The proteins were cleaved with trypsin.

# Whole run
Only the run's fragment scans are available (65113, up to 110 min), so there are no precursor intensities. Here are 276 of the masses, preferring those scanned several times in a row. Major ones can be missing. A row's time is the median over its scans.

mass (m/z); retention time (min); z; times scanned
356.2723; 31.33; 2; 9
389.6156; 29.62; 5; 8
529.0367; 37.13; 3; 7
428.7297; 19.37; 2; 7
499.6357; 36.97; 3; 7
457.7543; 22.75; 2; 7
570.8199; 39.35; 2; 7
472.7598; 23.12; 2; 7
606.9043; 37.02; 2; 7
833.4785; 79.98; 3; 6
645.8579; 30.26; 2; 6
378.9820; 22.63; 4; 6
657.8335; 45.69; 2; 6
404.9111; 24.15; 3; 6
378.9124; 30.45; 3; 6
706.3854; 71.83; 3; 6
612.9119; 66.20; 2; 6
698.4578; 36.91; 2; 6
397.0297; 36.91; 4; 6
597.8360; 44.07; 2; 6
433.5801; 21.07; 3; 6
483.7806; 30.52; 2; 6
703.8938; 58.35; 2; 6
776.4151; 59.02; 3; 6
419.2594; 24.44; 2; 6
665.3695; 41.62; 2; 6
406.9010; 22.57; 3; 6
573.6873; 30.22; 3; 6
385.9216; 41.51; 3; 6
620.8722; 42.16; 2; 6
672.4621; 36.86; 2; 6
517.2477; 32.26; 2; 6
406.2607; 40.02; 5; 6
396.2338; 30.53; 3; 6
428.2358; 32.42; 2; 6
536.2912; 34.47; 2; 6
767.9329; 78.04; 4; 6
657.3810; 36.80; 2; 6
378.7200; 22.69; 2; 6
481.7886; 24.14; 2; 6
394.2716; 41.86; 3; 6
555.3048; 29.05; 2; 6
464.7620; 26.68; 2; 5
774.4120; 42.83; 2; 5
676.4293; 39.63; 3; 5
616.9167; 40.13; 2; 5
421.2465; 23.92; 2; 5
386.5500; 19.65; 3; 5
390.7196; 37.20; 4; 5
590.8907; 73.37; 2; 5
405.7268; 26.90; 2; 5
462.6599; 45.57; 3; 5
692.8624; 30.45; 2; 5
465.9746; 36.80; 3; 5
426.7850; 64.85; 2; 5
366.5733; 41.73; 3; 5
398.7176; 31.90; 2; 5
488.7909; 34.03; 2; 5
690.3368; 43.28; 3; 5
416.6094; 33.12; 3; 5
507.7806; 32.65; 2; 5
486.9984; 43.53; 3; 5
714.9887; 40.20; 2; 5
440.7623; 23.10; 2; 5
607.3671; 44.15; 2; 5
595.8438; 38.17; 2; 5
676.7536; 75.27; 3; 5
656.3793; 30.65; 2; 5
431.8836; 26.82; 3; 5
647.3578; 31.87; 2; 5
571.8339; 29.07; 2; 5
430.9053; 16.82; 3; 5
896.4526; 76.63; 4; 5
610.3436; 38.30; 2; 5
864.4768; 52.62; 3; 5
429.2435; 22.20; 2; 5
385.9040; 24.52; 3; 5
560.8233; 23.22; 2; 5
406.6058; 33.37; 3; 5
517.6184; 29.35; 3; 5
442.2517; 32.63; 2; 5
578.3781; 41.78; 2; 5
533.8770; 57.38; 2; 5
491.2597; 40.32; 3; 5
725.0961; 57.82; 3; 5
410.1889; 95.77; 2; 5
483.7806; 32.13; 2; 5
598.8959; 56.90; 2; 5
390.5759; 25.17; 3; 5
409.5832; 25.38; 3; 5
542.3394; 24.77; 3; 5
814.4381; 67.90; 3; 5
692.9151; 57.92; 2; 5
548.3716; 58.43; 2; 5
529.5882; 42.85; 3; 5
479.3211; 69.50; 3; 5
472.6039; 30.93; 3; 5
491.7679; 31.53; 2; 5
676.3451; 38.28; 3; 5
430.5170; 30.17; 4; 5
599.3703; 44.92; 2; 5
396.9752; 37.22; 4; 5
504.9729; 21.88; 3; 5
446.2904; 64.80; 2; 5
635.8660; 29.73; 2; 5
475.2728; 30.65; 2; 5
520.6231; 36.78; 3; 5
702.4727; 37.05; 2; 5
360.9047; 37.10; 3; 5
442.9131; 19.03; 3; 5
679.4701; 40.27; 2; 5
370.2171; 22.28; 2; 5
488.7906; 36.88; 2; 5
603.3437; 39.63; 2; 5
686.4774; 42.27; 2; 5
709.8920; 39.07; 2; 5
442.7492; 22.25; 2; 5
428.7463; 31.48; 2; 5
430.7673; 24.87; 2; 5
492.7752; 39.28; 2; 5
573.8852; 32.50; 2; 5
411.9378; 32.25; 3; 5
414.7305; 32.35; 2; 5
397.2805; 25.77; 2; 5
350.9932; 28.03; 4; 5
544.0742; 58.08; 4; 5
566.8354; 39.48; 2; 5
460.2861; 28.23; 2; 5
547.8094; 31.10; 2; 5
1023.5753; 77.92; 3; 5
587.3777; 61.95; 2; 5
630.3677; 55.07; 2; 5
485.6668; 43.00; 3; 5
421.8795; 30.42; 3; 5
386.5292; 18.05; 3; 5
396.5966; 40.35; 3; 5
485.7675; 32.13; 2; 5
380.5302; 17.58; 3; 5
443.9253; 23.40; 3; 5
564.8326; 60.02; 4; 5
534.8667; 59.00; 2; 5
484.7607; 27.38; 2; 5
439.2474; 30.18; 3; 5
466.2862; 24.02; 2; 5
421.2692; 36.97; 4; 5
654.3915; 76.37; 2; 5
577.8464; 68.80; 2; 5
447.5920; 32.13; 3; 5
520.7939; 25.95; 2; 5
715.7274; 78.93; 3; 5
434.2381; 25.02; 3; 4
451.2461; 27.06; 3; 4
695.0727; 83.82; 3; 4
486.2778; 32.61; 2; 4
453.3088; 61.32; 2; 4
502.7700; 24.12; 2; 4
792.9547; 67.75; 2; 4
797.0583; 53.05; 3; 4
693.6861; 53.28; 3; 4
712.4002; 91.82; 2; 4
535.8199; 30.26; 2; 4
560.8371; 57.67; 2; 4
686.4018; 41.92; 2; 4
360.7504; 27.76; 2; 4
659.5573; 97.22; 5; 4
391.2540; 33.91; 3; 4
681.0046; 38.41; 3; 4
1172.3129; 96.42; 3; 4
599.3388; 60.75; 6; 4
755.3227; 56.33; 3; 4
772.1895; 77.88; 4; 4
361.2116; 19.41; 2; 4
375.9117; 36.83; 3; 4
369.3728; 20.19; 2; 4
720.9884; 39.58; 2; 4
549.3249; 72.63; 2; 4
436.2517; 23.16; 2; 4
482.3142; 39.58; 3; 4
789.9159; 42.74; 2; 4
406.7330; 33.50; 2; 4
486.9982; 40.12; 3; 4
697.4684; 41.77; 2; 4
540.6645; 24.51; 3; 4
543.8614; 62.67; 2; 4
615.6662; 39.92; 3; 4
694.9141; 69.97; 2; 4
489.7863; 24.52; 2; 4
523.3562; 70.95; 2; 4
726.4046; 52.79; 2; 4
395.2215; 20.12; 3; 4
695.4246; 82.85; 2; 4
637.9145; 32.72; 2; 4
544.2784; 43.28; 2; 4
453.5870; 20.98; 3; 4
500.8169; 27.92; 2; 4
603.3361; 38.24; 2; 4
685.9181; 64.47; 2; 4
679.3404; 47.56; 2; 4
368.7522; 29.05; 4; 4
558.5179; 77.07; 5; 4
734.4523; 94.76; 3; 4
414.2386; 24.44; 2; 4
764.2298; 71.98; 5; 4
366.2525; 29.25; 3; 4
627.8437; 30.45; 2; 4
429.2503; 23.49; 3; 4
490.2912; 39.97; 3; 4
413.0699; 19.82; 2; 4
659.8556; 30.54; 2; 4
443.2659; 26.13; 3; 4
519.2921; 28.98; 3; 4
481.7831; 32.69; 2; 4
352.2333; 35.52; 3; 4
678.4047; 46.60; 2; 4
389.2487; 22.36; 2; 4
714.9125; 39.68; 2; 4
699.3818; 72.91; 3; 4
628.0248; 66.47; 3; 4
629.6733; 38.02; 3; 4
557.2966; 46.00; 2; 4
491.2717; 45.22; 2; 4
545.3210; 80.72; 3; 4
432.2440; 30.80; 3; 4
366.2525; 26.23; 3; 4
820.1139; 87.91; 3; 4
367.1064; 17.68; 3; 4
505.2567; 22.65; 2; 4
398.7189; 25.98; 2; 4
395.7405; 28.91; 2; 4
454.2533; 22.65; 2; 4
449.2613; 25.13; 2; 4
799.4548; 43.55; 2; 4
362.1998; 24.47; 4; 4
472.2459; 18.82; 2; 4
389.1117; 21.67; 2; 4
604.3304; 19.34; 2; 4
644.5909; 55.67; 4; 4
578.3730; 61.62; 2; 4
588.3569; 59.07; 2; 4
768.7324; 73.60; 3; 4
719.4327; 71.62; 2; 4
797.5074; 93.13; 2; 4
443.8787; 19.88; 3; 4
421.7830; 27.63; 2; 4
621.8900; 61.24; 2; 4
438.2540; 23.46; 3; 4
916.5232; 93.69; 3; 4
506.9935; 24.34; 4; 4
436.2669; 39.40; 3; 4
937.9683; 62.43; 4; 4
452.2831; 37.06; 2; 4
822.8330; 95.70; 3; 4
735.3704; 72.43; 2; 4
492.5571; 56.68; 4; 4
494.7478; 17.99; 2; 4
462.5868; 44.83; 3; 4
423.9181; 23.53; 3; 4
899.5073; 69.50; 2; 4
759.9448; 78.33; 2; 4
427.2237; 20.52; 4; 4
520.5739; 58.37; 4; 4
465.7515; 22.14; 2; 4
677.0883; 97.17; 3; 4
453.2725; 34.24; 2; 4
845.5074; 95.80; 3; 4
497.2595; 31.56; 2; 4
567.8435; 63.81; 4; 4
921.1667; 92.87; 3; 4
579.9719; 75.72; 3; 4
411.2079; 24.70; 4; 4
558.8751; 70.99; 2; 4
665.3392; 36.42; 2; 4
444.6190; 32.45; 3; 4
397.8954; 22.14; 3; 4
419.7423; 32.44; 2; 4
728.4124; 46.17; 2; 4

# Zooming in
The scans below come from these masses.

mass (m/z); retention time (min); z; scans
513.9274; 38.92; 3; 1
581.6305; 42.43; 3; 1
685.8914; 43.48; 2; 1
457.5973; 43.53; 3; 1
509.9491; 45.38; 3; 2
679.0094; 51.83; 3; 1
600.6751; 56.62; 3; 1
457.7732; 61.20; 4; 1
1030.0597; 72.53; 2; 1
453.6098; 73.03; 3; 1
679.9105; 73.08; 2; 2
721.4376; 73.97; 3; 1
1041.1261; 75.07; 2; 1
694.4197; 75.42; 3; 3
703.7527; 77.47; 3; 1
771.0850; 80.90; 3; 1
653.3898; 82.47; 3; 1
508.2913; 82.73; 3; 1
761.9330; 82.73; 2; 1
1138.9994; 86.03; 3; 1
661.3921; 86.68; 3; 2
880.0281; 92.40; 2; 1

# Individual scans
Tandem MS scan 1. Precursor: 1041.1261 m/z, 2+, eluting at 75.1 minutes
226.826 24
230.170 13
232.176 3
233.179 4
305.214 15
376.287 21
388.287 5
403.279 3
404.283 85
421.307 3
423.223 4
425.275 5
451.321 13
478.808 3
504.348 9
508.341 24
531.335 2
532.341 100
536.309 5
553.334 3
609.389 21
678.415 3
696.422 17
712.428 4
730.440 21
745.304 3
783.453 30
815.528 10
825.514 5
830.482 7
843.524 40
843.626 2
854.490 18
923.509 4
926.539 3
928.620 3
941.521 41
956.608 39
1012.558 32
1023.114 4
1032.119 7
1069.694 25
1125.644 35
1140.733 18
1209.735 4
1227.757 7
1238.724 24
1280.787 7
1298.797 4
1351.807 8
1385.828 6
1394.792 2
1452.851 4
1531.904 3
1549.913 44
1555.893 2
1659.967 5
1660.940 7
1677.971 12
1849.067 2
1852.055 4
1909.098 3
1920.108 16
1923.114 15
Annotated peaks:
305.21: cleaved tag
376.29: a1
404.28: b1
425.28: internal-PTII
451.32: y1
504.35: a2
508.34: y2
532.34: b2
609.39: y3
678.42: y4-H2O
696.42: y4
712.43: b4-H2O
730.44: b4
783.45: y5
815.53: a5
825.51: b5-H2O
830.48: y14-H2O++
843.52: b5
854.49: y6
923.51: y7-H2O
928.62: a6
941.52: y7
956.61: b6
1012.56: y8
1032.12: precursor-H2O++
1069.69: b7
1125.64: y9
1140.73: b8
1227.76: b9
1238.72: y10
1280.79: b10-H2O
1298.80: b10
1351.81: y11
1385.83: b11
1452.85: y12
1531.90: y13-H2O
1549.91: y13
1555.89: b13-H2O
1659.97: y14-H2O
1660.94: y14-NH3
1677.97: y14
Leading candidate: (+304.21)-VQPTIILASASSTGK(+304.21) (confidence 99%)

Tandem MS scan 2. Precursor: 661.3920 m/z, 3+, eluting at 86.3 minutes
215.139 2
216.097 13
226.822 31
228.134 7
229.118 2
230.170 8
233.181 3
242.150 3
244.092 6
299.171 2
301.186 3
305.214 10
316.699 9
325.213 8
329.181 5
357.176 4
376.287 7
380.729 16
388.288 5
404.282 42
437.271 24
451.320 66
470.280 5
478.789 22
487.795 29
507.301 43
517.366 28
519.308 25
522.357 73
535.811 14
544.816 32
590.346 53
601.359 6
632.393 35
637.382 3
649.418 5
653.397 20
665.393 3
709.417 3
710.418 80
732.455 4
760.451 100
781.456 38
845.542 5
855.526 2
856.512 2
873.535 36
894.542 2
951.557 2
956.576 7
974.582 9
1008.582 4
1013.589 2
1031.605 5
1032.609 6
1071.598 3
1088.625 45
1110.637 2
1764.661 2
Annotated peaks:
215.14: internal-LT
216.10: internal-TGG
228.13: internal-GGL
229.12: internal-IN(+0.98)
242.15: internal-QL
244.09: internal-N(+0.98)Q
299.17: internal-GGLA
305.21: cleaved tag
329.18: internal-LTGG
357.18: internal-IN(+0.98)Q
376.29: a1
404.28: b1
451.32: y1
517.37: b2
522.36: y2
632.39: b3
653.40: y3
710.42: y4
732.46: a4
760.45: b4
781.46: y5
845.54: a5
855.53: b5-H2O
856.51: b5-NH3
873.54: b5
894.54: y6
951.56: y7
956.58: b6-H2O
974.58: b6
1008.58: y8
1013.59: b7-H2O
1031.61: b7
1032.61: b7 M+1
1071.60: b8-NH3
1088.63: b8
Leading candidate: (+304.21)-VIN(+0.98)QLTGGLAGMAK(+304.21) (confidence 99%)

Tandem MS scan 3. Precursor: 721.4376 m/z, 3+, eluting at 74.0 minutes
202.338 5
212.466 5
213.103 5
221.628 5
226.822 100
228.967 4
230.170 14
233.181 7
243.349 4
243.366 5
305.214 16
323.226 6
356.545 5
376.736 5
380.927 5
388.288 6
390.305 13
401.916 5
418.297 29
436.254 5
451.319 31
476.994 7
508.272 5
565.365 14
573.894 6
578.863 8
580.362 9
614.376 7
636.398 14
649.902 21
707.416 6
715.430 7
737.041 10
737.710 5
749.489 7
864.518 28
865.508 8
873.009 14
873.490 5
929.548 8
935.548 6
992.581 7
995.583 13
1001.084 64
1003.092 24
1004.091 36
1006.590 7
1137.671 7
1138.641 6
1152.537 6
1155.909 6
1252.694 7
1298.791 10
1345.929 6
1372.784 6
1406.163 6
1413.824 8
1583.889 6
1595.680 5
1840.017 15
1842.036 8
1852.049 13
Annotated peaks:
305.21: cleaved tag
390.31: a1
418.30: b1
451.32: y1
565.37: b2
578.86: y5++
580.36: y2
614.38: y6++
636.40: b3
649.90: y7++
707.42: y8++
715.43: precursor-H2O+++
749.49: b4
864.52: b5
873.01: y11++
935.55: b6
1006.59: b7
1298.79: y7
1413.82: y8
Leading candidate: (+304.21)-LFALDAASGK(+304.21)EK(+304.21) (confidence 99%)

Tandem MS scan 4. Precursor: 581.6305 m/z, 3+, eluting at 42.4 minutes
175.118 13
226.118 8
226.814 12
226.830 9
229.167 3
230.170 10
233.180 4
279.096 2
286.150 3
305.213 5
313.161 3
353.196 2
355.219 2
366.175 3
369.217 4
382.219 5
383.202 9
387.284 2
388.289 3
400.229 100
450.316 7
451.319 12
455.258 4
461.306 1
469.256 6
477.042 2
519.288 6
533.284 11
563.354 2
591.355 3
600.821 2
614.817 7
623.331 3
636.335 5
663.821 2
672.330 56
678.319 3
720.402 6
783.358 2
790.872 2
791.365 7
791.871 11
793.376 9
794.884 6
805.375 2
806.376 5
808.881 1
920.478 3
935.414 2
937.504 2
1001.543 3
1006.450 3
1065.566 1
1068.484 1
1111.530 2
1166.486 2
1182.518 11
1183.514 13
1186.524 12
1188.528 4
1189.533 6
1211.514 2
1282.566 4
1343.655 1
Annotated peaks:
175.12: y1
226.12: internal-PQ
279.10: internal-YD
286.15: y2-NH3
305.21: cleaved tag
369.22: b3++
382.22: y3-H2O
383.20: y3-NH3
400.23: y3
469.26: b5++
533.28: b6++
591.36: b2-NH3
614.82: b7++
663.82: b8-NH3++
672.33: b8++
678.32: y5
720.40: b3-NH3
806.38: y6
920.48: b5-NH3
935.41: y7
937.50: b5
1006.45: y8
1065.57: b6
1282.57: y10
1343.66: b8
Leading candidate: (+304.21)-RFEAEQYDPQR (confidence 99%)

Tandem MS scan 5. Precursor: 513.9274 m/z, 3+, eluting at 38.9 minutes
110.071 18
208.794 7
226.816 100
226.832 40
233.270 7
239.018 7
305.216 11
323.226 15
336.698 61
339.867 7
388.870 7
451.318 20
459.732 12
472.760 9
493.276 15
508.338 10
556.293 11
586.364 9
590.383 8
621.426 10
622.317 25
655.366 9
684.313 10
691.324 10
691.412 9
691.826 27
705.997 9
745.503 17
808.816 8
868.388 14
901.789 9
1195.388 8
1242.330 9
Annotated peaks:
305.22: cleaved tag
336.70: y5++
459.73: y7++
493.28: b2
556.29: y4-NH3
622.32: b3
655.37: y5-NH3
868.39: b5
Leading candidate: (+304.21)-GMEMDVQNRR (confidence 70%) / something unlisted (confidence 30%)

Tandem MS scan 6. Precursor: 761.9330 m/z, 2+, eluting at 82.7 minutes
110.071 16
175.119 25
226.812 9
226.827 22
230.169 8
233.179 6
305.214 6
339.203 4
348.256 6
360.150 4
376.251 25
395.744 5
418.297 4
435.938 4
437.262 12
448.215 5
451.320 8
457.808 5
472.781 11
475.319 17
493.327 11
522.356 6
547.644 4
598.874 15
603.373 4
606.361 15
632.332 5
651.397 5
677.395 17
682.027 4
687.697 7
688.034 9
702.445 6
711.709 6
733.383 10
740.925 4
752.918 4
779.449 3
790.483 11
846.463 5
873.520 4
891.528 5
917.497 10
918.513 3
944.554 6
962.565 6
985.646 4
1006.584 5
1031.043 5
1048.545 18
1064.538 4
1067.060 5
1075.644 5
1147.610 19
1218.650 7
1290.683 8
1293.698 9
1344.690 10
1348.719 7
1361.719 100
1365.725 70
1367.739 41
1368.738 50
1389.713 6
Annotated peaks:
175.12: y1
305.21: cleaved tag
348.26: a1
360.15: y3-NH3
376.25: b1
448.22: y4
475.32: b2
606.36: b3
632.33: y6
677.40: b4
733.38: y7
752.92: precursor-H2O++
790.48: b5
846.46: y8
873.52: b6-H2O
891.53: b6
917.50: y9
944.55: b7-H2O
962.57: b7
1048.55: y10
1075.64: b8
1147.61: y11
Leading candidate: (+304.21)-AVMALTALASDR (confidence 99%)

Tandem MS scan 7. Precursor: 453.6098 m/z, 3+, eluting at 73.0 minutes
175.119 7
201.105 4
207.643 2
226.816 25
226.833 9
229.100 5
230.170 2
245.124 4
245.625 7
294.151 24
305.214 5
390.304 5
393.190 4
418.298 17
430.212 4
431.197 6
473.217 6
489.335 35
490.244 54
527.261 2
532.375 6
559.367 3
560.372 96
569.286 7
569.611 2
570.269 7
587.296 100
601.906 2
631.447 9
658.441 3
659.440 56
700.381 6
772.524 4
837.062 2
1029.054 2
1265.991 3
Annotated peaks:
175.12: y1
201.11: internal-PM-CO
229.10: internal-PM
245.12: y2-NH3
245.63: y4++
294.15: y5++
305.21: cleaved tag
390.30: a1
393.19: y3
418.30: b1
473.22: y4-NH3
489.34: b2
490.24: y4
532.38: a3
560.37: b3
569.29: y5-H2O
570.27: y5-NH3
587.30: y5
631.45: a4
659.44: b4
700.38: y6
772.52: b5
Leading candidate: (+304.21)-IAAVIPPMSR (confidence 99%)

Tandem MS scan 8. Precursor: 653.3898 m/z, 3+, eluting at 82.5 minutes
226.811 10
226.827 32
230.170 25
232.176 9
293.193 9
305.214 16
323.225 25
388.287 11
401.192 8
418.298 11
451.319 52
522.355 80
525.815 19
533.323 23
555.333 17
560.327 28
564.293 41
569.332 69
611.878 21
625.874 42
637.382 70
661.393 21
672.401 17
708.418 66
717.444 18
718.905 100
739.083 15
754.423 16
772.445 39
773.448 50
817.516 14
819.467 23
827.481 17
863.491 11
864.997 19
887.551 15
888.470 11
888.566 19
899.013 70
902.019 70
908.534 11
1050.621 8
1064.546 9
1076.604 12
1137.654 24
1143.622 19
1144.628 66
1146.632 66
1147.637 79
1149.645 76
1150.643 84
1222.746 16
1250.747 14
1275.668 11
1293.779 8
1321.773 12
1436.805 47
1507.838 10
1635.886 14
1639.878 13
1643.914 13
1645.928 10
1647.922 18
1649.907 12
Annotated peaks:
305.21: cleaved tag
451.32: y1
522.36: y2
525.82: b6++
560.33: b7-H2O++
569.33: b7++
625.87: b8++
637.38: y3
661.39: b9++
672.40: b3-NH3
708.42: y4
718.91: b10++
754.42: b11++
819.47: b4-NH3
908.53: y6
1050.62: b6
1137.65: b7
1222.75: a8
1250.75: b8
1293.78: a9
1321.77: b9
1436.81: b10
1507.84: b11
Leading candidate: (+304.21)-VREFLTSIADAK(+304.21) (confidence 95%)

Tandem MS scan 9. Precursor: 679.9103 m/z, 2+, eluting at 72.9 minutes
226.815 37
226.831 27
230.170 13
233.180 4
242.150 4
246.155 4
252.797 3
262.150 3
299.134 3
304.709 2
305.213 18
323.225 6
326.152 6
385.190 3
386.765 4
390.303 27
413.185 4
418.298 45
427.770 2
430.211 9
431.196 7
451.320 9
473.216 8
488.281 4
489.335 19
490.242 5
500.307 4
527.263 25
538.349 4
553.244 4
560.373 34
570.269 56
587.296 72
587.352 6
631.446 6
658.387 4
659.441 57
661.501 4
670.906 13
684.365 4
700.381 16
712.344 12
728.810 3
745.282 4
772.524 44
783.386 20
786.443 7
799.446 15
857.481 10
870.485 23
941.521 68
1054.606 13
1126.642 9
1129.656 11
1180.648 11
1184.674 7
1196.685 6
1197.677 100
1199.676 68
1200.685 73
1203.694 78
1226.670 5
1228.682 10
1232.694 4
The same neutral mass as scan 7, at another charge and at about the same time. Recurring here: that scan's b1, b2, b3, b4, b5, y4, y5 and y6.
Annotated peaks:
242.15: internal-AAV
262.15: y2
305.21: cleaved tag
326.15: internal-PPM
390.30: a1
413.19: internal-PPMS
418.30: b1
473.22: y4-NH3
489.34: b2
490.24: y4
560.37: b3
570.27: y5-NH3
587.30: y5
631.45: a4
659.44: b4
670.91: precursor-H2O++
700.38: y6
772.52: b5
799.45: y7
870.49: y8
941.52: y9
Leading candidate: (+304.21)-IAAVIPPMSR (confidence 99%)
Further peaks fit a co-eluting peptide: (+304.21)-YDEAPSNVAQAVIEAR, 3+, precursor 679.69. Ions: y2 246.16, y4 488.28, y5 587.35, y6 658.39, b3 712.34, b4 783.39, y7 786.44, y8 857.48

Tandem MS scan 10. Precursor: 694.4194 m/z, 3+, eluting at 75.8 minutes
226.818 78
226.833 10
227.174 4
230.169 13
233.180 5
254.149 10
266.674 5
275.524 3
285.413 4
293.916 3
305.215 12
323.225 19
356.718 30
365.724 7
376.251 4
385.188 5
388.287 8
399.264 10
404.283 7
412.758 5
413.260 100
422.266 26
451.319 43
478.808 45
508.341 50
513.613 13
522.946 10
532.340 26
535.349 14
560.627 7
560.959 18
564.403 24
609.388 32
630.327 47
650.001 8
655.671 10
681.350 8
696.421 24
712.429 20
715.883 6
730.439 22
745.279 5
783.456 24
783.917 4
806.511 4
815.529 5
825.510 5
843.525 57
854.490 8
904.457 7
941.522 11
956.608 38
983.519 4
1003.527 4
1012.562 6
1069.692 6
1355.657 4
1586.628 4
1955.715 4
The same neutral mass as scan 1, in a different charge state. The peaks in common include that scan's y1, y2, y3, y4, y5, y6, y7 and y8.
Annotated peaks:
305.22: cleaved tag
404.28: b1
451.32: y1
508.34: y2
532.34: b2
609.39: y3
696.42: y4
712.43: b4-H2O
730.44: b4
783.46: y5
815.53: a5
825.51: b5-H2O
843.53: b5
854.49: y6
941.52: y7
956.61: b6
1012.56: y8
1069.69: b7
Leading candidate: (+304.21)-VQPTIILASASSTGK(+304.21) (confidence 99%)

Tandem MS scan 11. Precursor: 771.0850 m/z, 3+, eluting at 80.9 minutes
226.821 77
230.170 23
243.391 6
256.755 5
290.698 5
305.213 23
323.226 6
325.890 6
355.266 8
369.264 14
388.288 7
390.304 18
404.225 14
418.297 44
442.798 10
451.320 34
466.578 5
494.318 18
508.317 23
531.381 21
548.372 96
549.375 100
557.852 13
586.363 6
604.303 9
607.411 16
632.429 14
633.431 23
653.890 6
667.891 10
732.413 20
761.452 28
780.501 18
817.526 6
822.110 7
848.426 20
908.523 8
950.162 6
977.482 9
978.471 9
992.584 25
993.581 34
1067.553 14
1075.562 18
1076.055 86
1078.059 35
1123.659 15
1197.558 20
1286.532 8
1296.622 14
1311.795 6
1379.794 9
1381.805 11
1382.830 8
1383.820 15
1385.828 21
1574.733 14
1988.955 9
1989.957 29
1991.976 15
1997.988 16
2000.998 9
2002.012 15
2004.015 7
Annotated peaks:
305.21: cleaved tag
369.26: b1++
404.23: y3
442.80: b2++
508.32: b3++
557.85: b4++
586.36: b5++
604.30: y5
667.89: b6++
732.41: b7++
848.43: y7
977.48: y8
1197.56: y10
1296.62: y11
1574.73: y13
Leading candidate: (+304.21)-K(+304.21)FMVGYEMLAETQR (confidence 99%)

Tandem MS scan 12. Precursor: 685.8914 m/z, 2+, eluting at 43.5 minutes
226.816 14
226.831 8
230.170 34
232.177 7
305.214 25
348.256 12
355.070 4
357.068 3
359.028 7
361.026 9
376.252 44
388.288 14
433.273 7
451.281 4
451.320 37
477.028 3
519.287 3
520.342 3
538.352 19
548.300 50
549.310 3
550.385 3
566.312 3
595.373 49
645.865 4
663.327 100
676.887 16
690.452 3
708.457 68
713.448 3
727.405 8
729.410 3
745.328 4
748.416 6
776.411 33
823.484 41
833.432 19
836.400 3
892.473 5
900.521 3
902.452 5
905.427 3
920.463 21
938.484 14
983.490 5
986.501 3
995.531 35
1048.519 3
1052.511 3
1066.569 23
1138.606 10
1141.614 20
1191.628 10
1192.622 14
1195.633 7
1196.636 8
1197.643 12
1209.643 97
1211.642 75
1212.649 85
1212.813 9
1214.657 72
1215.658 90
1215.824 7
Annotated peaks:
305.21: cleaved tag
348.26: a1
376.25: b1
433.27: b2
451.32: y1
520.34: y2-H2O
538.35: y2
548.30: b3
595.37: y3
663.33: b4
676.89: precursor-H2O++
690.45: y4-H2O
708.46: y4
748.42: a5
776.41: b5
823.48: y5
833.43: b6
892.47: a7
902.45: b7-H2O
920.46: b7
995.53: y7
Leading candidate: (+304.21)-AGDDLGSK(+304.21) (confidence 99%)

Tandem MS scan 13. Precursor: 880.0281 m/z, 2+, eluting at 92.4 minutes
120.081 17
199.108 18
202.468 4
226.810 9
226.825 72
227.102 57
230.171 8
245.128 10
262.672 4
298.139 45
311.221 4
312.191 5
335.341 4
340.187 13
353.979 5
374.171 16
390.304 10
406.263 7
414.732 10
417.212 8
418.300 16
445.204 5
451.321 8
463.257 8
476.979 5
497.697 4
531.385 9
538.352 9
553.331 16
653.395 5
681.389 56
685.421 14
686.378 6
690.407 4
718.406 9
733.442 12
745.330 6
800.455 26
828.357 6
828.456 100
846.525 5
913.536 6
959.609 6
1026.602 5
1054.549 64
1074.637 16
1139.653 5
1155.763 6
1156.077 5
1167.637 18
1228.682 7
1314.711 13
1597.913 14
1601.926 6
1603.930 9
Annotated peaks:
120.08: immonium F
390.30: a1
418.30: b1
451.32: y1
531.39: b2
538.35: y2
685.42: y3
733.44: b4
800.46: y4
846.53: b5
913.54: y5
959.61: b6
1026.60: y6
1074.64: b7
1228.68: y8
Leading candidate: (+304.21)-IISDILDFSK(+304.21) (confidence 99%)

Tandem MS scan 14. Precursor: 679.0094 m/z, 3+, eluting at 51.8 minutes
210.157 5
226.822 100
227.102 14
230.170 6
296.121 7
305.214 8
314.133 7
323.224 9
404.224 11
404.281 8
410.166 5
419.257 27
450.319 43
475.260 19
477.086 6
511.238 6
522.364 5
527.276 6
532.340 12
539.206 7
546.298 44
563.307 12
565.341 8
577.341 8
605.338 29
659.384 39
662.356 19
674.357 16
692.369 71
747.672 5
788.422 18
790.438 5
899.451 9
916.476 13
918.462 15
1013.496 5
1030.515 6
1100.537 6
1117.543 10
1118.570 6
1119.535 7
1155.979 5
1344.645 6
Annotated peaks:
227.10: internal-PE
296.12: internal-SPE-H2O
305.21: cleaved tag
314.13: internal-SPE
404.22: y3
419.26: b1
475.26: y4
546.30: y5
577.34: a2
605.34: b2
659.38: y6
674.36: b3-H2O
692.37: b3
788.42: y7
899.45: y8-NH3
916.48: y8
918.46: b5
1013.50: y9-NH3
1030.52: y9
1100.54: y10-NH3
1117.54: y10
1119.54: b7
Leading candidate: (+304.21)-NWSPESNQEIAATQR (confidence 99%)

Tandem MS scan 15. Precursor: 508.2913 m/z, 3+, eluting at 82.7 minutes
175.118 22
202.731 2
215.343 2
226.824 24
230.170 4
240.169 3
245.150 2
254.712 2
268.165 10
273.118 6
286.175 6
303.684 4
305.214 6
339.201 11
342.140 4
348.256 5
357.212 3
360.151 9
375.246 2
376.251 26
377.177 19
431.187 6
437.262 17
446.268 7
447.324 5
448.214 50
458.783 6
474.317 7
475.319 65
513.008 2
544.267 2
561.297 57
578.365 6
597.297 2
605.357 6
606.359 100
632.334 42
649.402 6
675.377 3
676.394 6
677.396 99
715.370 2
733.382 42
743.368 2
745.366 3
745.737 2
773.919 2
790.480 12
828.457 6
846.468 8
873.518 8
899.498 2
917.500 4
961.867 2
Same neutral mass as scan 6, at another charge and at about the same time. Shared peaks include scan 6's b4, b5, y1, y4, y6, y7, y8 and y9.
Annotated peaks:
175.12: y1
268.17: internal-ALT-H2O
273.12: y2-NH3
286.18: internal-ALT
305.21: cleaved tag
348.26: a1
357.21: internal-ALTA
360.15: y3-NH3
376.25: b1
377.18: y3
431.19: y4-NH3
447.32: a2
448.21: y4
475.32: b2
544.27: y5-NH3
561.30: y5
578.37: a3
606.36: b3
632.33: y6
649.40: a4
677.40: b4
715.37: y7-H2O
733.38: y7
790.48: b5
828.46: y8-H2O
846.47: y8
873.52: b6-H2O
899.50: y9-H2O
917.50: y9
Leading candidate: (+304.21)-AVMALTALASDR (confidence 99%)

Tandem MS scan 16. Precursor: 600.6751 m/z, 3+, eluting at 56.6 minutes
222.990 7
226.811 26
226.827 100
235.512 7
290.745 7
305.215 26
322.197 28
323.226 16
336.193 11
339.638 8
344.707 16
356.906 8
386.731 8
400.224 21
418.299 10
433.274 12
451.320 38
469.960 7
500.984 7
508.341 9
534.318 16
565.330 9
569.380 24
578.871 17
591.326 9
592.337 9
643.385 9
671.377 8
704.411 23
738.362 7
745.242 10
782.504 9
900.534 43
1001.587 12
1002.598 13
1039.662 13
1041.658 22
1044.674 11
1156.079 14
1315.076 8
Annotated peaks:
305.22: cleaved tag
336.19: b3++
400.22: b4++
433.27: b1
534.32: b2
565.33: y10++
591.33: y5
643.39: a3
671.38: b3
704.41: y6
900.53: y8
1001.59: y9
1002.60: y9 M+1
Leading candidate: (+304.21)-QTHQTPVIMLTAR (confidence 99%)

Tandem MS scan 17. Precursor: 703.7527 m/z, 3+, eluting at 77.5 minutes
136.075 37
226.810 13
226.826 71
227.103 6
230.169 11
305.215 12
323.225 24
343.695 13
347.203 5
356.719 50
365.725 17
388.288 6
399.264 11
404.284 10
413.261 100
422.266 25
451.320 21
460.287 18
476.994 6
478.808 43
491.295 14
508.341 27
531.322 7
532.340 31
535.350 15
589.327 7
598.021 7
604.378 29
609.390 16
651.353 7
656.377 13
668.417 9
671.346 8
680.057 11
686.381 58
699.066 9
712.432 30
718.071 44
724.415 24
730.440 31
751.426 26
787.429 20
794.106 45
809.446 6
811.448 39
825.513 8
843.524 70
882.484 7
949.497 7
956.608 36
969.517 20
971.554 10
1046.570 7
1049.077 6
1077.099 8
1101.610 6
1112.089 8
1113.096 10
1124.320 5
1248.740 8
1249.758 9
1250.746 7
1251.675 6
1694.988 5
Relative to scan 1, the neutral mass is about 28.00 Da heavier. Recurring here: that scan's b1, b2, b4, b5, b6, y1, y2 and y3. Moved by the same mass: that scan's y4 to 724.42, y5 to 811.45, y6 to 882.48, y7 to 969.52.
Annotated peaks:
305.22: cleaved tag
404.28: b1
451.32: y1
508.34: y2
532.34: b2
609.39: y3
712.43: b4-H2O
724.42: y4
730.44: b4
811.45: y5
825.51: b5-H2O
843.52: b5
882.48: y6
956.61: b6
969.52: y7
Leading candidate: (+304.21)-VQPTIILASASS(+27.99)TGK(+304.21) (confidence 85%) / something unlisted (confidence 15%)

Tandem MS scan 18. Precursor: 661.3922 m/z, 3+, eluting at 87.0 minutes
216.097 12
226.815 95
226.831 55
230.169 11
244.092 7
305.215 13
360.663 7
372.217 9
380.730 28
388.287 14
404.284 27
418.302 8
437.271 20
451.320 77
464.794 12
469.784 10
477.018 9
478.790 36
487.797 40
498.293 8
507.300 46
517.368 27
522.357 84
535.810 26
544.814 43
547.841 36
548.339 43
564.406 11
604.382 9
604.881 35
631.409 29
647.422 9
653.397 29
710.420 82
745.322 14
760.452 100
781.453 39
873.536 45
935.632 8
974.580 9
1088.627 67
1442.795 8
Same precursor as scan 2. A modification may sit on another residue here, which would move the fragments between the two sites. The peaks in common include scan 2's b5, b6, b8, y1, y2, y3, y4 and y5.
Annotated peaks:
216.10: internal-TGG
244.09: internal-NQ(+0.98)
305.22: cleaved tag
404.28: b1
451.32: y1
517.37: b2
522.36: y2
631.41: b3
653.40: y3
710.42: y4
760.45: b4
781.45: y5
873.54: b5
974.58: b6
1088.63: b8
1442.80: b12-H2O
Leading candidate: (+304.21)-VINQ(+0.98)LTGGLAGMAK(+304.21) (confidence 95%)

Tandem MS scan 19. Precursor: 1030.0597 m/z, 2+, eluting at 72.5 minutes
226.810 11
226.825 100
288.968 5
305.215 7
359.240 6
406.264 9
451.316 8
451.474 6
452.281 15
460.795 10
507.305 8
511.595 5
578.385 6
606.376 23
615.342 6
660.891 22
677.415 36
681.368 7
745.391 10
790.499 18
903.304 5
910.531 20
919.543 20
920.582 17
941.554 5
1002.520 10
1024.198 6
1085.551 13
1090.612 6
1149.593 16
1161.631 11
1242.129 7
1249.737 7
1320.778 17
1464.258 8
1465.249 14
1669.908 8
Annotated peaks:
305.22: cleaved tag
451.32: y1
452.28: b1
615.34: b2
910.53: y5
1002.52: b6
1149.59: b7
Leading candidate: (+304.21)-FYTGTQFPAQYK(+304.21) (confidence 90%)
Further peaks fit a co-eluting peptide: (+304.21)-TTVAIEGGGAEESFDATIDK(+304.21)EAIR, 3+, precursor 1030.22. Ions: y3 359.24, b2 507.31, b3 606.38, b4 677.42, b5 790.50, b6 919.54, y5 920.58, y8 1249.74, y9 1320.78, y12 1669.91

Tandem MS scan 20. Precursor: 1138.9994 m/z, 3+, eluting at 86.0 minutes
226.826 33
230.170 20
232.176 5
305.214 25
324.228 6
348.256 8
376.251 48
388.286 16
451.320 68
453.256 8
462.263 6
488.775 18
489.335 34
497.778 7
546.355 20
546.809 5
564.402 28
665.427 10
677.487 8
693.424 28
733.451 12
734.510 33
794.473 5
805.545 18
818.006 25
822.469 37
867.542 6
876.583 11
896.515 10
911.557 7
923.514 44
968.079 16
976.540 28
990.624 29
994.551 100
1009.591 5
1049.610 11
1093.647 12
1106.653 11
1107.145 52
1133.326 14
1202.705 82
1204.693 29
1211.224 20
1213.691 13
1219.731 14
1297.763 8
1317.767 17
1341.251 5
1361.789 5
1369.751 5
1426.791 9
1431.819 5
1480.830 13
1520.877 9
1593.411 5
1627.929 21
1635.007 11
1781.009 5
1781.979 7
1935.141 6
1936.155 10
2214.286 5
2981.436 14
Annotated peaks:
305.21: cleaved tag
324.23: internal-PIL
348.26: a1
376.25: b1
451.32: y1
489.34: b2
546.36: b3
564.40: y2
665.43: a4
677.49: y3
693.42: b4
734.51: y4
794.47: a5
805.55: y5
818.01: y10++
822.47: b5
867.54: y11++
876.58: y6
923.51: b6
968.08: y14++
976.54: b7-H2O
990.62: y7
994.55: b7
1049.61: y15++
1107.15: b16++
1133.33: precursor-NH3+++
1202.71: y9
1204.69: b9
1211.22: y18++
1317.77: b10
1341.25: b21++
1361.79: y21++
1369.75: b22++
1480.83: b11
1635.01: y10
1935.14: y14
1936.16: y14 M+1
Leading candidate: (+304.21)-ALGFETAPILYGGSVK(+304.21)PDNAAGLIK(+304.21) (confidence 99%)

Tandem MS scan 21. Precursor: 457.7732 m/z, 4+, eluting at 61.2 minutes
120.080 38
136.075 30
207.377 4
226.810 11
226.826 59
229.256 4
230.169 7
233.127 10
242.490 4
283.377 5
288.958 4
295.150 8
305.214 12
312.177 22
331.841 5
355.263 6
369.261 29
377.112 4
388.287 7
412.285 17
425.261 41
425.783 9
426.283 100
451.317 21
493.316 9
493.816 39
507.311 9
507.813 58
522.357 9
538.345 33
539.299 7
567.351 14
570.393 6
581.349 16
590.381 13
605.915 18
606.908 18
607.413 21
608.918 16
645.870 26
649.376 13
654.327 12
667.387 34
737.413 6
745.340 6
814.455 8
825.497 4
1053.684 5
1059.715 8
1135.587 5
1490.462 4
Annotated peaks:
120.08: immonium F
136.08: immonium Y
295.15: y2-NH3
305.21: cleaved tag
312.18: y2
369.26: b1++
425.26: y3
426.28: b2++
507.81: b3++
538.35: y4
581.35: b4++
645.87: b5++
649.38: y5-H2O
667.39: y5
814.46: y6
Leading candidate: (+304.21)-K(+304.21)NYFEIIHR (confidence 99%)

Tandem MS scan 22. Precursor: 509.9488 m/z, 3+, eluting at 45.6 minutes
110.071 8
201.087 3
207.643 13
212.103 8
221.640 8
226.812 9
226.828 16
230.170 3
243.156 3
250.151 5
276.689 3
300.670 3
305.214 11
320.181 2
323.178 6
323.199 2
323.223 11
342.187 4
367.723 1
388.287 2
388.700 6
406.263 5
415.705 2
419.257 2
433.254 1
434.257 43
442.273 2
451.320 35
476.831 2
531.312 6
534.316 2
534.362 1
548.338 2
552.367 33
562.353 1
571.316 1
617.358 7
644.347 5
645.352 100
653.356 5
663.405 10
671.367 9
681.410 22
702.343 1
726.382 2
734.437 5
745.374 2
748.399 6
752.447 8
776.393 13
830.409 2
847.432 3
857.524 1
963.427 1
Annotated peaks:
201.09: internal-AE
212.10: internal-PN
276.69: y2++
305.21: cleaved tag
367.72: y4-H2O++
406.26: a1
434.26: b1
451.32: y1
531.31: b2
534.36: y2-H2O
552.37: y2
617.36: a3
645.35: b3
663.41: y3-H2O
681.41: y3
734.44: y4-H2O
748.40: a4
752.45: y4
776.39: b4
830.41: b5-NH3
847.43: b5
Leading candidate: (+304.21)-EPNMAETK(+304.21) (confidence 99%)

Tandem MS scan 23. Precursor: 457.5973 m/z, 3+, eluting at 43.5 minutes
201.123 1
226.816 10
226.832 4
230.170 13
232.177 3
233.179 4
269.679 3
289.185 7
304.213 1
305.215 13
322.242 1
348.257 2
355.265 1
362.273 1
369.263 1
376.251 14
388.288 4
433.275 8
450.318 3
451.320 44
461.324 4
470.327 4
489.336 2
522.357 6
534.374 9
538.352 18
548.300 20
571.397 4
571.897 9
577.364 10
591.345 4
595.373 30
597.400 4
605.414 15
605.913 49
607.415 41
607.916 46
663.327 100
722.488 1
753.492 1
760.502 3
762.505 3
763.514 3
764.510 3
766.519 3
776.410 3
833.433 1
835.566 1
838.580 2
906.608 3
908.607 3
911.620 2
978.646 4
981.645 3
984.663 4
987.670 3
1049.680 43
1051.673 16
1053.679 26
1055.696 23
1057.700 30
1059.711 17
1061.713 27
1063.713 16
The same neutral mass as scan 12, in a different charge state and at about the same time. The peaks in common include that scan's b2, b3, b4, b5, b6, y1, y2 and y3.
Annotated peaks:
269.68: y2++
289.19: y3-H2O++
305.22: cleaved tag
348.26: a1
376.25: b1
433.28: b2
451.32: y1
538.35: y2
548.30: b3
577.36: y3-H2O
595.37: y3
663.33: b4
776.41: b5
833.43: b6
Leading candidate: (+304.21)-AGDDLGSK(+304.21) (confidence 99%)

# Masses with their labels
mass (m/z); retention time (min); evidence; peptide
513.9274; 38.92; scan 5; (+304.21)-GMEMDVQNRR (uncertain)
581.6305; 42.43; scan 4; (+304.21)-RFEAEQYDPQR
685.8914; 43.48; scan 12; (+304.21)-AGDDLGSK(+304.21)
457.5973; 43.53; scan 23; (+304.21)-AGDDLGSK(+304.21)
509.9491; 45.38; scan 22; (+304.21)-EPNMAETK(+304.21)
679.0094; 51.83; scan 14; (+304.21)-NWSPESNQEIAATQR
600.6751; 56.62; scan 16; (+304.21)-QTHQTPVIMLTAR
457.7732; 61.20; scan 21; (+304.21)-K(+304.21)NYFEIIHR
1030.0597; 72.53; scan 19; (+304.21)-FYTGTQFPAQYK(+304.21)
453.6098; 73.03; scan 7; (+304.21)-IAAVIPPMSR
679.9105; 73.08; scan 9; (+304.21)-IAAVIPPMSR
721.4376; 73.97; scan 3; (+304.21)-LFALDAASGK(+304.21)EK(+304.21)
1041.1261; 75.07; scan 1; (+304.21)-VQPTIILASASSTGK(+304.21)
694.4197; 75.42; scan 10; (+304.21)-VQPTIILASASSTGK(+304.21)
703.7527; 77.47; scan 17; (+304.21)-VQPTIILASASS(+27.99)TGK(+304.21)
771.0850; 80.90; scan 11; (+304.21)-K(+304.21)FMVGYEMLAETQR
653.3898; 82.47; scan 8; (+304.21)-VREFLTSIADAK(+304.21)
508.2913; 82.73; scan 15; (+304.21)-AVMALTALASDR
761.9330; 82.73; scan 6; (+304.21)-AVMALTALASDR
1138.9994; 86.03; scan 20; (+304.21)-ALGFETAPILYGGSVK(+304.21)PDNAAGLIK(+304.21)
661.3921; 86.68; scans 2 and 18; (+304.21)-VIN(+0.98)QLTGGLAGMAK(+304.21)
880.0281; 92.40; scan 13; (+304.21)-IISDILDFSK(+304.21)